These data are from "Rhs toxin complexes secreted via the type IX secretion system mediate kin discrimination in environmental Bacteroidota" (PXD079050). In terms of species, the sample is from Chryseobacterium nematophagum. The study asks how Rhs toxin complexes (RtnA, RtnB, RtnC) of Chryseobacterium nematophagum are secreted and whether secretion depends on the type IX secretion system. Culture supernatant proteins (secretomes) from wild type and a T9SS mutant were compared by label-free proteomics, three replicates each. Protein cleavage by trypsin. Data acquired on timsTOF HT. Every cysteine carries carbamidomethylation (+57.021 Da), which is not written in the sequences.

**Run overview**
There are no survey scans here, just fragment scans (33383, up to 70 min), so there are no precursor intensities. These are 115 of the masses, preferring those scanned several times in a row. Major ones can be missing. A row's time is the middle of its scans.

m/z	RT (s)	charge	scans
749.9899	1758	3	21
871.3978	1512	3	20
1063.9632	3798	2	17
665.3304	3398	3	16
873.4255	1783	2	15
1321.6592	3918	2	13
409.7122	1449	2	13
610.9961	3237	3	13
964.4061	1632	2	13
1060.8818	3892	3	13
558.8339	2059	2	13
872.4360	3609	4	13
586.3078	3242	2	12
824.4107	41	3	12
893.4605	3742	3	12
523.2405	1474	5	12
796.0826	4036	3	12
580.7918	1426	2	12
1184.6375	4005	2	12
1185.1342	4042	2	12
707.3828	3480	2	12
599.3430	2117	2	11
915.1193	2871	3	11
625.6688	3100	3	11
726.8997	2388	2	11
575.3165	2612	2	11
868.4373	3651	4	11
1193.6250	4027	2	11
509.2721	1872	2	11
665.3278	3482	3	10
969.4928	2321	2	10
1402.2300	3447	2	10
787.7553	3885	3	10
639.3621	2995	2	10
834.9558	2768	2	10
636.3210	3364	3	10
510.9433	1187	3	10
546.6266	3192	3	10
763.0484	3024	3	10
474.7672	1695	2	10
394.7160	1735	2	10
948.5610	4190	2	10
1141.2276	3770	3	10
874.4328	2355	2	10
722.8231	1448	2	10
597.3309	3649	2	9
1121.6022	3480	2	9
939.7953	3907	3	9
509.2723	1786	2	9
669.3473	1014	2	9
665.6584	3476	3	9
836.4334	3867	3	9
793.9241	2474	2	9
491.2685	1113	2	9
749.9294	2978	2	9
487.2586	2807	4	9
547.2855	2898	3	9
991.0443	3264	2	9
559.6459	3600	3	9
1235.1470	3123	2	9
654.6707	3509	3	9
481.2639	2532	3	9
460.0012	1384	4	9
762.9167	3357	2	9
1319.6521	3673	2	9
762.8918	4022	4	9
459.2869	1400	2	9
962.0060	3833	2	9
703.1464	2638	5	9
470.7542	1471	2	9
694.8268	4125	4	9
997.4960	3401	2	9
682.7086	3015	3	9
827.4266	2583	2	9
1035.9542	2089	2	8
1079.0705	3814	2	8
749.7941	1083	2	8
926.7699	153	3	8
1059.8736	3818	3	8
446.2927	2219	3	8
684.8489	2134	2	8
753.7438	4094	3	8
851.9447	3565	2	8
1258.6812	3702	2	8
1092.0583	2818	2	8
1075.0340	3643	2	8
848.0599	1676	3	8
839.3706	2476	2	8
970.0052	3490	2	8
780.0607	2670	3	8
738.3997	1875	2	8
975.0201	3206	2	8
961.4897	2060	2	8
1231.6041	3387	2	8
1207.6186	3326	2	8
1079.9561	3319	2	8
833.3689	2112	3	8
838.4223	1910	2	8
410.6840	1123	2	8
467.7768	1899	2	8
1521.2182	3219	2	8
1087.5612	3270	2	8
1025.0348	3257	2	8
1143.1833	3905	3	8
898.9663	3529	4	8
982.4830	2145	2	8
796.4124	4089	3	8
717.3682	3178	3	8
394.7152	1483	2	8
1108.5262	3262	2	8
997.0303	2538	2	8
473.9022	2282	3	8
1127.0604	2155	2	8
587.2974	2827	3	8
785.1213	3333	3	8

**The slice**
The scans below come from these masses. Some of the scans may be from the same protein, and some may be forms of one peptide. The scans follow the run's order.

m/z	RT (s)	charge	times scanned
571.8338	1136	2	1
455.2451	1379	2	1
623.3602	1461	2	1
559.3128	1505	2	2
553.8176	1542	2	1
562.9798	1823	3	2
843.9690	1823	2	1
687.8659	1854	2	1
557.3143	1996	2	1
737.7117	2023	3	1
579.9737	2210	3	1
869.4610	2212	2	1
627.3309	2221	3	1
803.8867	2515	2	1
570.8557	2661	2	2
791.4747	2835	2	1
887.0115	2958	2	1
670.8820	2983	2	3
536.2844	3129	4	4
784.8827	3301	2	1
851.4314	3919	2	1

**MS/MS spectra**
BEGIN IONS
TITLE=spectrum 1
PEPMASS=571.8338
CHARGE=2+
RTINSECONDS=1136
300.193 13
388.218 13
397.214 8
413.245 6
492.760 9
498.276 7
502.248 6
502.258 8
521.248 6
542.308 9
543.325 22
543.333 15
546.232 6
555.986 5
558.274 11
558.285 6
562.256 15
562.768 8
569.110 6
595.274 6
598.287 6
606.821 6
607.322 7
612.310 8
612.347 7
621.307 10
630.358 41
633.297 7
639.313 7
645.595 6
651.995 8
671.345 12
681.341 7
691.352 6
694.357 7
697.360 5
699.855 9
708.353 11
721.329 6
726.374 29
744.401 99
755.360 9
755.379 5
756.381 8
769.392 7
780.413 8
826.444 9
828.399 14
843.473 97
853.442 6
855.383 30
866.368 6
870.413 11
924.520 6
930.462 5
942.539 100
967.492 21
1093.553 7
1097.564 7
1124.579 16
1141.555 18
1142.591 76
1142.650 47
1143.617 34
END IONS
Annotation: y5 at 543.325, y6 at 630.358, y7 at 744.401, y8 at 843.473, y9 at 942.539, b3 at 300.193, y6-H2O at 612.347, y8-NH3 at 826.444, y9-H2O at 924.520, prec at 1142.650
Interpretation: SIVVNSPNGKK, almost certain
From: Tail-specific protease (D1632_02190, A0A3M7LF46)

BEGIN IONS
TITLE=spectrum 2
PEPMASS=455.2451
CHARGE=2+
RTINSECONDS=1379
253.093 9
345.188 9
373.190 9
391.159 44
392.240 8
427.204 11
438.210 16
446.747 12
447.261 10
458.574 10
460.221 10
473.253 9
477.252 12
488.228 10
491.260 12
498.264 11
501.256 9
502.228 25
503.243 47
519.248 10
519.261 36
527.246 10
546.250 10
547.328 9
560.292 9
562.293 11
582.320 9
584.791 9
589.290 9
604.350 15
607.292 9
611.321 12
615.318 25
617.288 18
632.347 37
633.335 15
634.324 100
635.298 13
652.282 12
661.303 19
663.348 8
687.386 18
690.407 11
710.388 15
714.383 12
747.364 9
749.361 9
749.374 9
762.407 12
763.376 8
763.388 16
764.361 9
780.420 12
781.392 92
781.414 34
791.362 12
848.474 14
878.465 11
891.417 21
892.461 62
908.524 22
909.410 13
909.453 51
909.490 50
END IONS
Annotation: y5 at 634.324, y6 at 781.392, b4 at 519.261, b5 at 632.347, b6 at 763.376, y5-NH3 at 617.288, y6-NH3 at 764.361, b3-NH3 at 373.190, b4-NH3 at 502.228, b5-NH3 at 615.318, a4 at 491.260, a5 at 604.350, prec at 909.490, internal FNE at 391.159
Interpretation: KFNELMK, almost certain
From: Tail-specific protease (D1632_02190, A0A3M7LF46)

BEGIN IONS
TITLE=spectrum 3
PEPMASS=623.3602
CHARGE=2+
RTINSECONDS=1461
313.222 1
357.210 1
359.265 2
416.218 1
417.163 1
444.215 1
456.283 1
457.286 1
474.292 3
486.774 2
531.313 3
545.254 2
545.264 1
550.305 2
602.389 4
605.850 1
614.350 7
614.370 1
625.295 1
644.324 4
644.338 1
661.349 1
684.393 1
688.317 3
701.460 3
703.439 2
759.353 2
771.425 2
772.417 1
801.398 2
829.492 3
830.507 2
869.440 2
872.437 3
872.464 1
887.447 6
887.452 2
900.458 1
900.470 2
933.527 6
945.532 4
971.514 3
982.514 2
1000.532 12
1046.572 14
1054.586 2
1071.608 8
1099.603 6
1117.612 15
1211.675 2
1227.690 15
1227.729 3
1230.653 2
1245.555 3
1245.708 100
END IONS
Annotation: y3 at 359.265, y4 at 474.292, y5 at 602.389, y6 at 701.460, y7 at 830.507, y8 at 945.532, y9 at 1046.572, y10 at 1117.612, b4 at 416.218, b5 at 545.254, b6 at 644.324, b7 at 772.417, b8 at 887.447, b9 at 1000.532, b10 at 1099.603, b10++ at 550.305, y4-H2O at 456.283, b8-H2O at 869.440, b9-H2O at 982.514, a10 at 1071.608, prec-H2O++ at 614.350, prec at 1245.708, internal ATDE at 417.163
Interpretation: KATDEVKDLVK, almost certain
From: Tail-specific protease (D1632_02190, A0A3M7LF46)
Further peaks fit a co-eluting peptide: ALKTEIDKLSK, 2+, precursor 623.38. Ions: b3 at 313.222, y6 at 703.439, b7 at 771.425, y8 at 933.527

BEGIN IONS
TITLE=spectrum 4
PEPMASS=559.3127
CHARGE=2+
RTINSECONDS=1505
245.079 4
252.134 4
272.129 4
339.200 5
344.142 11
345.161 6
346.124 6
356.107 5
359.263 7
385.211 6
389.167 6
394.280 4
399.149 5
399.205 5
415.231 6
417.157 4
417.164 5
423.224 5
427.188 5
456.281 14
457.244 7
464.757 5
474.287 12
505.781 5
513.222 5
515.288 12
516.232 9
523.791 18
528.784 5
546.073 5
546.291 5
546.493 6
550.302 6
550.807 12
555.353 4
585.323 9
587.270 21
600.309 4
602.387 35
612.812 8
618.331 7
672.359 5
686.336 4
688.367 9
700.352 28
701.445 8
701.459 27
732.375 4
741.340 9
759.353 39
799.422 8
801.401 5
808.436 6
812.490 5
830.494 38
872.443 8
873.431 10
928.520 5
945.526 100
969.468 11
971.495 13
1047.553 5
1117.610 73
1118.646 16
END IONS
Against scan 3, the neutral mass is about 128.10 Da lighter. The peaks in common include scan 3's y3, y4, y5, y6, y7 and y8. Shifted by that mass: that scan's b5 to 417.164 (b4 here), b6 to 516.232 (b5 here), b8 to 759.353 (b7 here), b9 to 872.443 (b8 here), b10 to 971.495 (b9 here).
Annotation: y3 at 359.263, y4 at 474.287, y5 at 602.387, y6 at 701.459, y7 at 830.494, y8 at 945.526, y9++ at 523.791, b4 at 417.164, b5 at 516.232, b7 at 759.353, b8 at 872.443, b9 at 971.495, y4-H2O at 456.281, y7-H2O at 812.490, y8-NH3++ at 464.757, b4-H2O at 399.149, b7-H2O at 741.340, a4 at 389.167, prec-H2O++ at 550.302, prec at 1117.610, internal DE at 245.079, internal TDE at 346.124
Interpretation: ATDEVKDLVK, almost certain
From: Tail-specific protease (D1632_02190, A0A3M7LF46)

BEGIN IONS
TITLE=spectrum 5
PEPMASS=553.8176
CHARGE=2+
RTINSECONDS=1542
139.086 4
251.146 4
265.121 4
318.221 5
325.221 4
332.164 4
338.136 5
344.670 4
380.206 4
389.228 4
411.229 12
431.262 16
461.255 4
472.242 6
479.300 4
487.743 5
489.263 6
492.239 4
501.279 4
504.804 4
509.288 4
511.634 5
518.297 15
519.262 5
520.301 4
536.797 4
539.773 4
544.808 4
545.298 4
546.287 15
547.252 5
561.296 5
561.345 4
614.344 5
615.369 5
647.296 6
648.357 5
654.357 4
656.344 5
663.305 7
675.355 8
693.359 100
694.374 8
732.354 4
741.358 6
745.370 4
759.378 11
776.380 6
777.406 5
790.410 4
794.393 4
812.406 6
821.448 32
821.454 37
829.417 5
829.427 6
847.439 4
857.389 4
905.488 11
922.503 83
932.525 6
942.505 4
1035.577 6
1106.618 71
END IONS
Annotation: y4 at 431.262, y5 at 546.287, y6 at 693.359, y7 at 821.454, y7++ at 411.229, y8 at 922.503, y9 at 1035.577, y9++ at 518.297, b5 at 561.345, b7 at 790.410, b8 at 847.439, y6-H2O at 675.355, y8-NH3 at 905.488, y9-H2O++ at 509.288, b8-H2O at 829.417, b9-H2O at 942.505, b9-NH3++ at 472.242, prec-H2O++ at 544.808, prec-NH3++ at 545.298, prec at 1106.618
Interpretation: ALTKFDNGLK, almost certain
From: Tail-specific protease (D1632_02190, A0A3M7LF46)

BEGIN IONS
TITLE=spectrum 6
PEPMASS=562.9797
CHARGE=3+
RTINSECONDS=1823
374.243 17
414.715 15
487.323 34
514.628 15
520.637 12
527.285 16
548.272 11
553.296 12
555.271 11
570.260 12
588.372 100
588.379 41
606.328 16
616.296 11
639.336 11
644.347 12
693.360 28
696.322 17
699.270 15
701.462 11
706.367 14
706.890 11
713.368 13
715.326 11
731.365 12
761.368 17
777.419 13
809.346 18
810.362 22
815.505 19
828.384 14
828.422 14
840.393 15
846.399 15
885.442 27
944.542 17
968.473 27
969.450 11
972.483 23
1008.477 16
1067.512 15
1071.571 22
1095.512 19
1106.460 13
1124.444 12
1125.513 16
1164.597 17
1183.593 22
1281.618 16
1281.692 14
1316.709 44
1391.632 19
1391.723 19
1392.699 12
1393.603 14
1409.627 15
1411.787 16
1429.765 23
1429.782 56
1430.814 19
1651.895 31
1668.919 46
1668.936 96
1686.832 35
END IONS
Annotation: y3 at 374.243, y4 at 487.323, y5 at 588.372, y6 at 701.462, y7 at 815.505, y8 at 944.542, y11 at 1316.709, y12 at 1429.782, y12-H2O at 1411.787, y12-NH3++ at 706.890, b8-H2O at 968.473, b8-NH3 at 969.450, b10-NH3 at 1183.593
Interpretation: EKLDKEENITLNLK, almost certain
From: Tail-specific protease (D1632_02190, A0A3M7LF46)

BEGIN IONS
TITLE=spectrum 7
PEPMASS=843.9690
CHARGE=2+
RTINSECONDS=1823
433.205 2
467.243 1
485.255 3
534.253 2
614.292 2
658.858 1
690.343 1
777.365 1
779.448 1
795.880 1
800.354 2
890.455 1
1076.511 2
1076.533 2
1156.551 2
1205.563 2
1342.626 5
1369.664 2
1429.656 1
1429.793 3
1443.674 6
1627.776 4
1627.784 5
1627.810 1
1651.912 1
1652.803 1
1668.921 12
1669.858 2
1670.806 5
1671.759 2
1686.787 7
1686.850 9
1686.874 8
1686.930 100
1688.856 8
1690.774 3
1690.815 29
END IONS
Annotation: y11++ at 658.858, y12 at 1429.793, y13++ at 779.448, prec at 1686.930
Interpretation: EKLDKEENITLNLK, about even
From: Tail-specific protease (D1632_02190, A0A3M7LF46), if the peptide is right

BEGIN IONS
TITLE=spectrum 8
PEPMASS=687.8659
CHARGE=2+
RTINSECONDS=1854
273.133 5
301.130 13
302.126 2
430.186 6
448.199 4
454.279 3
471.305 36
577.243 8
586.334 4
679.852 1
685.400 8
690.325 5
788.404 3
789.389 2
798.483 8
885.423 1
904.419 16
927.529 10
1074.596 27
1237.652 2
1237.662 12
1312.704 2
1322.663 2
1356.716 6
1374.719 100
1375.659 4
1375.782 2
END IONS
Annotation: y4 at 471.305, y5 at 586.334, y6 at 685.400, y7 at 798.483, y8 at 927.529, y9 at 1074.596, y10 at 1237.662, b2 at 301.130, b3 at 448.199, b4 at 577.243, b5 at 690.325, b6 at 789.389, b7 at 904.419, y4-NH3 at 454.279, b3-H2O at 430.186, a2 at 273.133, prec at 1374.719
Interpretation: HYFELVDPAKR, almost certain
From: Tail-specific protease (D1632_02190, A0A3M7LF46)

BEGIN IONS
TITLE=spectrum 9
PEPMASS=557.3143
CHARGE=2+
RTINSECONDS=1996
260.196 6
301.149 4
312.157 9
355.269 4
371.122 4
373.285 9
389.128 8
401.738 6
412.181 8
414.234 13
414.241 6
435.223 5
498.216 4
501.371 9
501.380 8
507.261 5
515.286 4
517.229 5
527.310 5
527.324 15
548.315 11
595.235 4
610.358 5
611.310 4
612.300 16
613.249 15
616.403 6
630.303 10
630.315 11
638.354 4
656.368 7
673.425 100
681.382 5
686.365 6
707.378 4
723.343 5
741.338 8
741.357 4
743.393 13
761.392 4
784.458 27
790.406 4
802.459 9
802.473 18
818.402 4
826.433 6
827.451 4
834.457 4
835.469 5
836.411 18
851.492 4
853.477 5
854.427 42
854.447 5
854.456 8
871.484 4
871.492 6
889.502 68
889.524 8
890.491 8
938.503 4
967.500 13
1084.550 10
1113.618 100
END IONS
Annotation: y2 at 260.196, y3 at 373.285, y4 at 501.380, y5 at 616.403, y6 at 673.425, y7 at 802.473, y7++ at 401.738, y8 at 889.502, b3 at 312.157, b5 at 498.216, b6 at 613.249, b7 at 741.338, b8 at 854.427, b9 at 967.500, y3-H2O at 355.269, y7-H2O at 784.458, y8-H2O at 871.484, b6-H2O at 595.235, b7-H2O at 723.343, b8-H2O at 836.411, a8 at 826.433, prec-H2O++ at 548.315, prec at 1113.618, internal GDK at 301.149, internal GDKI at 414.234
Interpretation: [-17.0265]-QLSEGDKILK, almost certain
From: Tail-specific protease (D1632_02190, A0A3M7LF46)

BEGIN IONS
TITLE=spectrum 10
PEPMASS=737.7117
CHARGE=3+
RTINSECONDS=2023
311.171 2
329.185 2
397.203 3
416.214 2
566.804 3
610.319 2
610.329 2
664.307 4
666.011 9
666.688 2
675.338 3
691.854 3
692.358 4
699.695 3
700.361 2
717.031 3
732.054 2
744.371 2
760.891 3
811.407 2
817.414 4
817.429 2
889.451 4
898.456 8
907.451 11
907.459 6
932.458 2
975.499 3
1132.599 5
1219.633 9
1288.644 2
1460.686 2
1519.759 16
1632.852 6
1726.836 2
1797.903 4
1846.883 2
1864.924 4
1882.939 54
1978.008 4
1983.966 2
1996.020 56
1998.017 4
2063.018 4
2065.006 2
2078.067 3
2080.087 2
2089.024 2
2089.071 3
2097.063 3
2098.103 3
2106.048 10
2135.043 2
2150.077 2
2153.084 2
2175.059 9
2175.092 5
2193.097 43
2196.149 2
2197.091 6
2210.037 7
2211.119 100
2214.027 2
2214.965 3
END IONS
Annotation: y3 at 397.203, y8 at 907.451, y10 at 1132.599, y10++ at 566.804, y11 at 1219.633, y11++ at 610.319, y12++ at 691.854, y13 at 1519.759, y14 at 1632.852, y15++ at 898.456, y16 at 1882.939, y17 at 1996.020, y17+++ at 666.011, y18 at 2097.063, y18+++ at 699.695, b3 at 329.185, b4 at 416.214, b6 at 692.358, b18 at 2065.006, y8-H2O at 889.451, y16-H2O at 1864.924, b3-H2O at 311.171, b6-NH3 at 675.338, b7-H2O at 811.407, b15-NH3 at 1726.836, b16-NH3 at 1797.903, prec at 2211.119
Interpretation: NTLSYLHYSPKPINDAYSK, almost certain
From: Tail-specific protease (D1632_02190, A0A3M7LF46)

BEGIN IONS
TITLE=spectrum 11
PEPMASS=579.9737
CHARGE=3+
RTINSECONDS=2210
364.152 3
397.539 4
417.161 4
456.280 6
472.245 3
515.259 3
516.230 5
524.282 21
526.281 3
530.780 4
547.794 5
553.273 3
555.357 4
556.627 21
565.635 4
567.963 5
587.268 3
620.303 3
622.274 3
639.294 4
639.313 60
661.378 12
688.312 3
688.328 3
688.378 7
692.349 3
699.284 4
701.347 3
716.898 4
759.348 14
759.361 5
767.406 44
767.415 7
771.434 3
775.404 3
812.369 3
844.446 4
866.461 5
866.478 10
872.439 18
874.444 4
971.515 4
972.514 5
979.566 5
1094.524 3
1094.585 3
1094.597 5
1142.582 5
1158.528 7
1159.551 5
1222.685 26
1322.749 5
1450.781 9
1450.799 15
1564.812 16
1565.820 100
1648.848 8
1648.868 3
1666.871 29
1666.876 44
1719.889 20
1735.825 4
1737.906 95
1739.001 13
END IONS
Compared with scan 4, the neutral mass is about 620.29 Da heavier. Shared peaks include that scan's b4, b5, b7, b8 and b9. Moved by the same mass: scan 4's y3 to 979.566 (y8 here), y4 to 1094.585 (y9 here), y5 to 1222.685 (y10 here), y7 to 1450.781 (y12 here), y8 to 1565.820 (y13 here).
Annotation: y4 at 524.282, y5 at 639.313, y6 at 767.406, y7 at 866.478, y8 at 979.566, y9 at 1094.585, y9++ at 547.794, y10 at 1222.685, y11++ at 661.378, y12 at 1450.781, y13 at 1565.820, y14 at 1666.871, b4 at 417.161, b5 at 516.230, b7 at 759.348, b8 at 872.439, b9 at 971.515, y5-NH3 at 622.274, y12-H2O++ at 716.898, y14-H2O at 1648.848, a8 at 844.446, prec at 1737.906, internal DTF at 364.152, internal VKDL at 456.280, b9 iso1 at 972.514
Interpretation: ATDEVKDLVKDTFTR, almost certain
From: Tail-specific protease (D1632_02190, A0A3M7LF46)

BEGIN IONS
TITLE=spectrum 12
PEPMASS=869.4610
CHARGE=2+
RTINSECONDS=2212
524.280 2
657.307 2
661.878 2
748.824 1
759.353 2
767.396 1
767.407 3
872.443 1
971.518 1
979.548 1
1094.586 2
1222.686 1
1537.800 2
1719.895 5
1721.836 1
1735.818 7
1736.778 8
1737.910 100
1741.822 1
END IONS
The same neutral mass as scan 11, in a different charge state and at about the same time. Recurring here: that scan's b7, b8, b9, y4, y6, y8, y9 and y10.
Annotation: y4 at 524.280, y6 at 767.407, y8 at 979.548, y9 at 1094.586, y10 at 1222.686, b7 at 759.353, b8 at 872.443, b9 at 971.518, prec at 1737.910
Interpretation: ATDEVKDLVKDTFTR, highly likely
From: Tail-specific protease (D1632_02190, A0A3M7LF46)

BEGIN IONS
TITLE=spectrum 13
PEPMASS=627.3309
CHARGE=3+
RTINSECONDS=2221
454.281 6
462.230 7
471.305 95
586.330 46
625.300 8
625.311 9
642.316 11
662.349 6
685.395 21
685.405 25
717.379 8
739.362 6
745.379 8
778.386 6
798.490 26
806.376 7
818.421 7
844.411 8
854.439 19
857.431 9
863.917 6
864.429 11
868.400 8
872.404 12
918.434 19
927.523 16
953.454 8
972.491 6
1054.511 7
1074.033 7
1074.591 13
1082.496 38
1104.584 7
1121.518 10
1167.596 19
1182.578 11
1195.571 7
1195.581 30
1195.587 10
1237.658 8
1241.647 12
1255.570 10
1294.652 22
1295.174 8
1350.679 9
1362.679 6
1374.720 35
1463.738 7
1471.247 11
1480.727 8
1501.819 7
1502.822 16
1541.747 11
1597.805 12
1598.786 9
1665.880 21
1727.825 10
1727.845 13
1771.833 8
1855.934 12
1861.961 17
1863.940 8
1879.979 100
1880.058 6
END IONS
Compared with scan 8, this peptide measures about 505.25 Da heavier. The peaks in common include that scan's y4, y5, y6, y7, y8, y9 and y10. Shifted by that mass: scan 8's b2 to 806.376 (b6 here), b3 to 953.454 (b7 here), b4 to 1082.496 (b8 here), b5 to 1195.581 (b9 here), b6 to 1294.652 (b10 here).
Annotation: y4 at 471.305, y5 at 586.330, y6 at 685.395, y7 at 798.490, y8 at 927.523, y9 at 1074.591, y10 at 1237.658, y11 at 1374.720, y12 at 1502.822, y13 at 1665.880, b6 at 806.376, b7 at 953.454, b8 at 1082.496, b9 at 1195.581, b10 at 1294.652, y4-NH3 at 454.281, b5-H2O at 625.311, a6 at 778.386, prec at 1879.979
Interpretation: DVYKHYFELVDPAKR, almost certain
From: Tail-specific protease (D1632_02190, A0A3M7LF46)

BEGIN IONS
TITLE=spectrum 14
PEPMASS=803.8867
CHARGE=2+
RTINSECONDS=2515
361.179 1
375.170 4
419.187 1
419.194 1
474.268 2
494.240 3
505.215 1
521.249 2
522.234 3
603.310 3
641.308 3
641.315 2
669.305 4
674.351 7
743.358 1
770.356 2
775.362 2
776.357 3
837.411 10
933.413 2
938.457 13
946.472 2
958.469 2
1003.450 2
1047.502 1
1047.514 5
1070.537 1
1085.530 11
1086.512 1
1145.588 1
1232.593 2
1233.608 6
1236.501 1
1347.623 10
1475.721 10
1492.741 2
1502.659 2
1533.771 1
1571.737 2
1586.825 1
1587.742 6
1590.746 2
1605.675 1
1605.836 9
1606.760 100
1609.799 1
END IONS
Annotation: y3 at 361.179, y4 at 474.268, y5 at 603.310, y6 at 674.351, y7 at 837.411, y8 at 938.457, y9 at 1085.530, y10 at 1232.593, y11 at 1347.623, y12 at 1475.721, b3 at 375.170, b4 at 522.234, b5 at 669.305, b6 at 770.356, b7 at 933.413, b4-NH3 at 505.215, a4 at 494.240, a5 at 641.315, prec at 1606.760
Interpretation: MKDFFTYAEIGER, almost certain
From: Tail-specific protease (D1632_02190, A0A3M7LF46)

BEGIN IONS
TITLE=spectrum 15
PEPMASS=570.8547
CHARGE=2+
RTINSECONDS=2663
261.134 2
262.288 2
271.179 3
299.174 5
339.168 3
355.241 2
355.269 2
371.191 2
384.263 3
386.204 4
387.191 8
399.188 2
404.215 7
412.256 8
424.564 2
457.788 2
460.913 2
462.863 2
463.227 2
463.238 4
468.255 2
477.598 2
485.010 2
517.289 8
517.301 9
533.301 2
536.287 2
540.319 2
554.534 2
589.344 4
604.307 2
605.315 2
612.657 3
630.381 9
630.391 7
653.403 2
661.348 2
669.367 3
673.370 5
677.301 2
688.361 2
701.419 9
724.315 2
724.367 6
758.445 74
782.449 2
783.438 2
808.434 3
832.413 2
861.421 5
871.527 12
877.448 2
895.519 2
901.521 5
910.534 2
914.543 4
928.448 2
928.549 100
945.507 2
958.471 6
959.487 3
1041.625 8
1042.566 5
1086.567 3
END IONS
Annotation: y3 at 404.215, y4 at 517.301, y5 at 630.381, y6 at 701.419, y7 at 758.445, y8 at 871.527, y9 at 928.549, y10 at 1041.625, y3-H2O at 386.204, y3-NH3 at 387.191, y9-H2O at 910.534, internal GIGA at 299.174, internal IQE at 371.191
Interpretation: VIGIGAIIQEK, almost certain
From: Tail-specific protease (D1632_02190, A0A3M7LF46)

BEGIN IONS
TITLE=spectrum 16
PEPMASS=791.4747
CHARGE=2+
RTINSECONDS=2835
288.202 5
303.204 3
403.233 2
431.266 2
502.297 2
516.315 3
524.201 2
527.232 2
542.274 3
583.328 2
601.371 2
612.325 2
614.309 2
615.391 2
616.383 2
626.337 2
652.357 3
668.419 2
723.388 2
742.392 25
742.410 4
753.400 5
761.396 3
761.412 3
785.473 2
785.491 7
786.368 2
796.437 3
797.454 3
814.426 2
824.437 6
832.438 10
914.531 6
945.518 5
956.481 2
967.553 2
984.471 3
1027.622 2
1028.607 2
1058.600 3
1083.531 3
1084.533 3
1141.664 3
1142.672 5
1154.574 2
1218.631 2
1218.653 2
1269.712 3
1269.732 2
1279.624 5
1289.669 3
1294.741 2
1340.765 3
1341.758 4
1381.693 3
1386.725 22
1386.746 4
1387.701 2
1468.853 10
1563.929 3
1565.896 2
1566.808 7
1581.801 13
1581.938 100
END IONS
Annotation: y2 at 288.202, y3 at 403.233, y4 at 516.315, y5 at 615.391, y7 at 785.491, y8 at 914.531, y9 at 1027.622, y10 at 1141.664, y11 at 1269.712, y12 at 1340.765, y13 at 1468.853, b6 at 668.419, b7 at 797.454, b9 at 967.553, b12 at 1294.741, prec at 1581.938, y12 iso1 at 1341.758
Interpretation: LKAQNIEGIVLDLR, almost certain
From: Tail-specific protease (D1632_02190, A0A3M7LF46)

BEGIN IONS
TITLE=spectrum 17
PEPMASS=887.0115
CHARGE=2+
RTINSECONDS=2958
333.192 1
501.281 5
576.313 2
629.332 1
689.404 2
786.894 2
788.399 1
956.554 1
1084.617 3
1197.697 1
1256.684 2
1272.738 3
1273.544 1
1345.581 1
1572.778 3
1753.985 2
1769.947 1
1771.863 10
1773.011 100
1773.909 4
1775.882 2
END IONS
Annotation: y2 at 333.192, y4 at 501.281, y9 at 956.554, y11 at 1084.617, y12 at 1197.697, b5 at 576.313, b6 at 689.404, b13 at 1272.738, prec at 1773.011
Interpretation: KGNLYLGALTIGAPAWK, highly likely
From: Tail-specific protease (D1632_02190, A0A3M7LF46)

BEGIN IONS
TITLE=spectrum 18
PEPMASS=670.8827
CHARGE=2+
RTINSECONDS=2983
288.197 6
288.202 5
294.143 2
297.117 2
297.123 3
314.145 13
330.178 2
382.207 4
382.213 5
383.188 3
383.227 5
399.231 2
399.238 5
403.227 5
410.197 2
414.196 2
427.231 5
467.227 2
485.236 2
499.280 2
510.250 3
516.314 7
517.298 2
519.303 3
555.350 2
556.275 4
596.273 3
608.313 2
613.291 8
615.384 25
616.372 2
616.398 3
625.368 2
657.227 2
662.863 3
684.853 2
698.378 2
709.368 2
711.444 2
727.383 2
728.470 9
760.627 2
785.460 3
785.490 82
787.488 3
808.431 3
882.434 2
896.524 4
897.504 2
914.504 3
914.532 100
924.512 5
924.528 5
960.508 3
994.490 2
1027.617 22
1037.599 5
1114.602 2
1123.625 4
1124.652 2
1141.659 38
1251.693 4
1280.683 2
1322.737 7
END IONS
Compared with scan 16, this peptide measures about 241.18 Da lighter. Shared peaks include that scan's y2, y3, y4, y5, y7, y8, y9 and y10. Moved by the same mass: that scan's b6 to 427.231 (b4 here), b7 to 556.275 (b5 here).
Annotation: y2 at 288.202, y3 at 403.227, y4 at 516.314, y5 at 615.384, y6 at 728.470, y7 at 785.490, y8 at 914.532, y9 at 1027.617, y10 at 1141.659, b3 at 314.145, b4 at 427.231, b5 at 556.275, b6 at 613.291, y4-NH3 at 499.280, y6-NH3 at 711.444, y8-H2O at 896.524, y8-NH3 at 897.504, y11-H2O at 1251.693, b3-NH3 at 297.117, b4-NH3 at 410.197, b6-NH3 at 596.273, b8-NH3 at 808.431, a4 at 399.238, internal NIEG at 414.196, internal QNIE at 485.236
Interpretation: AQNIEGIVLDLR, almost certain
From: Tail-specific protease (D1632_02190, A0A3M7LF46)

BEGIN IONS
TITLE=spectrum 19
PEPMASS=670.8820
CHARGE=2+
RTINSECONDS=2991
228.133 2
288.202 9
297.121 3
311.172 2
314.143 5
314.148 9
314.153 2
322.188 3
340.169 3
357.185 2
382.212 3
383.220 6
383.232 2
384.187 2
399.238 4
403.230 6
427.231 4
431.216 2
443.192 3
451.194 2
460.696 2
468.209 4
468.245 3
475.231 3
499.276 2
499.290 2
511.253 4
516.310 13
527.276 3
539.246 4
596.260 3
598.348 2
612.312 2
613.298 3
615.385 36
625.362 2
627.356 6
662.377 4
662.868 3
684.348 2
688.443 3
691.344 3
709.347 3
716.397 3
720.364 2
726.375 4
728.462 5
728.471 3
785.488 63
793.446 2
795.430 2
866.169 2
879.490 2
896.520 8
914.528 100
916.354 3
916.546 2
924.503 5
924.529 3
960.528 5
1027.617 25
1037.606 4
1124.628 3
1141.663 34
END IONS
Same precursor as scan 18 and at about the same time. Shared peaks include scan 18's y3, y4, y5, y6, y7, y8, y9 and y10.
Annotation: y2 at 288.202, y3 at 403.230, y4 at 516.310, y5 at 615.385, y6 at 728.471, y7 at 785.488, y8 at 914.528, y9 at 1027.617, y10 at 1141.663, b3 at 314.148, b4 at 427.231, b6 at 613.298, b7 at 726.375, y4-NH3 at 499.290, y5-NH3 at 598.348, y8-H2O at 896.520, y10-NH3 at 1124.628, b3-NH3 at 297.121, b5-NH3 at 539.246, b6-NH3 at 596.260, b7-NH3 at 709.347, a4 at 399.238, prec-NH3++ at 662.377, internal NI at 228.133
Interpretation: AQNIEGIVLDLR, almost certain
From: Tail-specific protease (D1632_02190, A0A3M7LF46)

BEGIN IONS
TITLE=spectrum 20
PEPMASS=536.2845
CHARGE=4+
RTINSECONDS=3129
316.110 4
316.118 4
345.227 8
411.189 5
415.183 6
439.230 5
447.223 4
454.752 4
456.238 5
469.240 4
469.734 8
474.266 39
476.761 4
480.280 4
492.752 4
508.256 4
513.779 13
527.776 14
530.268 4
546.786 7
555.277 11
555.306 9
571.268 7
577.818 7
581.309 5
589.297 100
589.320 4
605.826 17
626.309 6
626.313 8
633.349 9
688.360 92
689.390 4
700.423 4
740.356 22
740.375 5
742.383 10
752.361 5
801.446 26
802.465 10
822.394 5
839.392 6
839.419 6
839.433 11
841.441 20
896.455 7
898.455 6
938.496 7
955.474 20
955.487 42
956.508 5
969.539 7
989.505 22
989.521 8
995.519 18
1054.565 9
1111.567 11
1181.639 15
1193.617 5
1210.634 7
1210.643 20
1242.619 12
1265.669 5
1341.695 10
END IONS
Annotation: y3 at 345.227, y4 at 474.266, y5 at 589.297, y6 at 688.360, y7 at 801.446, y9 at 989.505, b7 at 742.383, b8 at 841.441, b9 at 955.487, b10 at 1054.565, b10++ at 527.776, b12 at 1210.643, b12++ at 605.826, b13 at 1341.695, b9-H2O++ at 469.240, b9-NH3++ at 469.734, b12-NH3 at 1193.617, internal VDEA at 415.183, internal PKDDAV at 626.313
Interpretation: SKPKDDAVNVVGMLVDEAVR, almost certain
From: Tail-specific protease (D1632_02190, A0A3M7LF46)

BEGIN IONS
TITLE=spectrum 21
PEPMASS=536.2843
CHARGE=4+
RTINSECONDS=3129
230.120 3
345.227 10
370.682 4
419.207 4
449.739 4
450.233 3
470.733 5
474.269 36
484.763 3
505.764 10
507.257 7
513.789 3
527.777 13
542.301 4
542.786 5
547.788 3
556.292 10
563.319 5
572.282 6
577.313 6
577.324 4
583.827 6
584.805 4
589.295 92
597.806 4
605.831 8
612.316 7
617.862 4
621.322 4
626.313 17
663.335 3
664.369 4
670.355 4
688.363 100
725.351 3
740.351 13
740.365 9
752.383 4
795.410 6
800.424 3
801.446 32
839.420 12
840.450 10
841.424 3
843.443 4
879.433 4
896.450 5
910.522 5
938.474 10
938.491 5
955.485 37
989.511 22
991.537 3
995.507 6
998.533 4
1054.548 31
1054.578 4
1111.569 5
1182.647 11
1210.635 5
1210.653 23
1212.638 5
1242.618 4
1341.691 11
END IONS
Same precursor as scan 20 and at about the same time. Recurring here: that scan's b12++, b13, y3, y4, y5, y6, y7 and y9.
Annotation: y3 at 345.227, y4 at 474.269, y5 at 589.295, y6 at 688.363, y7 at 801.446, y9 at 989.511, b9 at 955.485, b10 at 1054.548, b10++ at 527.777, b11++ at 577.313, b12 at 1210.635, b12++ at 605.831, b13 at 1341.691, y6-H2O at 670.355, b7-NH3 at 725.351, b9-NH3 at 938.474, a12 at 1182.647, internal PKDDAV at 626.313
Interpretation: SKPKDDAVNVVGMLVDEAVR, highly likely
From: Tail-specific protease (D1632_02190, A0A3M7LF46)

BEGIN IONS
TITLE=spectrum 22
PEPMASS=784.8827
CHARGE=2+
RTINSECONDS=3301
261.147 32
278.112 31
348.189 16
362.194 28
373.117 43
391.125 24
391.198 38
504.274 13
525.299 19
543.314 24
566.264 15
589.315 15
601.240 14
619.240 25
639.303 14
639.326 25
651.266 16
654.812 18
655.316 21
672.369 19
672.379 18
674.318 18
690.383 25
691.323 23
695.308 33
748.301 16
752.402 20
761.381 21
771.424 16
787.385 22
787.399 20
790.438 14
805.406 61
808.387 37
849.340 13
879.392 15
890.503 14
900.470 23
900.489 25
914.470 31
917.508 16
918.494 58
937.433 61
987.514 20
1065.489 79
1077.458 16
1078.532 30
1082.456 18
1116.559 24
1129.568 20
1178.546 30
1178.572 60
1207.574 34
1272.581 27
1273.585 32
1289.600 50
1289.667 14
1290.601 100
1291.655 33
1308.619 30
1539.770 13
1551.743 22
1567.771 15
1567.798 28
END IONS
Annotation: y3 at 348.189, y5 at 566.264, y6 at 695.308, y7 at 808.387, y8 at 937.433, y9 at 1065.489, y10 at 1178.572, y11 at 1291.655, b2 at 278.112, b3 at 391.198, b4 at 504.274, b6 at 761.381
Interpretation: YNILQEIESMNSK, almost certain
From: Tail-specific protease (D1632_02190, A0A3M7LF46)

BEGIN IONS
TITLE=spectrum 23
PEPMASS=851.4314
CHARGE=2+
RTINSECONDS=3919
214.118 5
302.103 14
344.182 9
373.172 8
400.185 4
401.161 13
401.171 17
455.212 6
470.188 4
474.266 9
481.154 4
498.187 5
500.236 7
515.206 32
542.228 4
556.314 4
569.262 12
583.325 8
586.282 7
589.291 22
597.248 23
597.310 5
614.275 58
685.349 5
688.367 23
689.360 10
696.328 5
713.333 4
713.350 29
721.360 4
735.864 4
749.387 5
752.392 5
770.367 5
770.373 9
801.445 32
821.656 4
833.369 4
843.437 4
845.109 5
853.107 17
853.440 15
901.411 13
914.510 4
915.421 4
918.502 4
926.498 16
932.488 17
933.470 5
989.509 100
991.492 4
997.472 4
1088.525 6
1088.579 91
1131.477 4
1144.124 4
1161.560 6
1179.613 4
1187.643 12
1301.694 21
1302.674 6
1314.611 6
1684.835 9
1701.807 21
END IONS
Against scan 21, this peptide measures about 440.26 Da lighter. Shared peaks include scan 21's y4, y5, y6, y7 and y9. Moved by the same mass: that scan's b10 to 614.275 (b6 here), b12 to 770.367 (b8 here), b13 to 901.411 (b9 here).
Annotation: y4 at 474.266, y5 at 589.291, y6 at 688.367, y7 at 801.445, y8 at 932.488, y9 at 989.509, y10 at 1088.579, y11 at 1187.643, y12 at 1301.694, b3 at 302.103, b4 at 401.171, b5 at 515.206, b6 at 614.275, b7 at 713.350, b8 at 770.367, b9 at 901.411, b5-NH3 at 498.187, b6-NH3 at 597.248, b7-NH3 at 696.328, b10-NH3 at 997.472, a4 at 373.172, a6 at 586.282, a7 at 685.349, internal VN at 214.118, internal DAVN at 400.185
Interpretation: DDAVNVVGMLVDEAVR, almost certain
From: Tail-specific protease (D1632_02190, A0A3M7LF46)

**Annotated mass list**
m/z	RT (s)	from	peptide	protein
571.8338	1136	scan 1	SIVVNSPNGKK	Tail-specific protease (A0A3M7LF46)
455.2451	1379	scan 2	KFNELMK	Tail-specific protease (A0A3M7LF46)
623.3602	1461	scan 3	KATDEVKDLVK	Tail-specific protease (A0A3M7LF46)
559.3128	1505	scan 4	ATDEVKDLVK	Tail-specific protease (A0A3M7LF46)
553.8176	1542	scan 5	ALTKFDNGLK	Tail-specific protease (A0A3M7LF46)
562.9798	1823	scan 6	EKLDKEENITLNLK	Tail-specific protease (A0A3M7LF46)
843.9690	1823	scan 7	EKLDKEENITLNLK (uncertain)	Tail-specific protease (A0A3M7LF46), if the peptide is right
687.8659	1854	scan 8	HYFELVDPAKR	Tail-specific protease (A0A3M7LF46)
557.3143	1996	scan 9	[-17.0265]-QLSEGDKILK	Tail-specific protease (A0A3M7LF46)
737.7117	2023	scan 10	NTLSYLHYSPKPINDAYSK	Tail-specific protease (A0A3M7LF46)
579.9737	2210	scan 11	ATDEVKDLVKDTFTR	Tail-specific protease (A0A3M7LF46)
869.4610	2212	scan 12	ATDEVKDLVKDTFTR	Tail-specific protease (A0A3M7LF46)
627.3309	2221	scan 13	DVYKHYFELVDPAKR	Tail-specific protease (A0A3M7LF46)
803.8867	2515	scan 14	MKDFFTYAEIGER	Tail-specific protease (A0A3M7LF46)
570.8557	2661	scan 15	VIGIGAIIQEK	Tail-specific protease (A0A3M7LF46)
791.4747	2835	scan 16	LKAQNIEGIVLDLR	Tail-specific protease (A0A3M7LF46)
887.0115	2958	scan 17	KGNLYLGALTIGAPAWK	Tail-specific protease (A0A3M7LF46)
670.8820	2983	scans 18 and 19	AQNIEGIVLDLR	Tail-specific protease (A0A3M7LF46)
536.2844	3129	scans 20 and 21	SKPKDDAVNVVGMLVDEAVR	Tail-specific protease (A0A3M7LF46)
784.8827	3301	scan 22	YNILQEIESMNSK	Tail-specific protease (A0A3M7LF46)
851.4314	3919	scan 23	DDAVNVVGMLVDEAVR	Tail-specific protease (A0A3M7LF46)

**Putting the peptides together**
- Scans 1, 2, 3, 4, 5, 6, 8, 9, 10, 11, 12, 13, 14, 15, 16, 17, 18, 19, 20, 21, 22 and 23: 19 peptides of Tail-specific protease (D1632_02190, A0A3M7LF46). These scans cover residues 42-75, 164-176, 209-224, 268-295, 298-307, 310-329, 369-379, 411-424, 557-569, 621-641 and 652-661 of its 709 residues. Scan 7 may belong here too.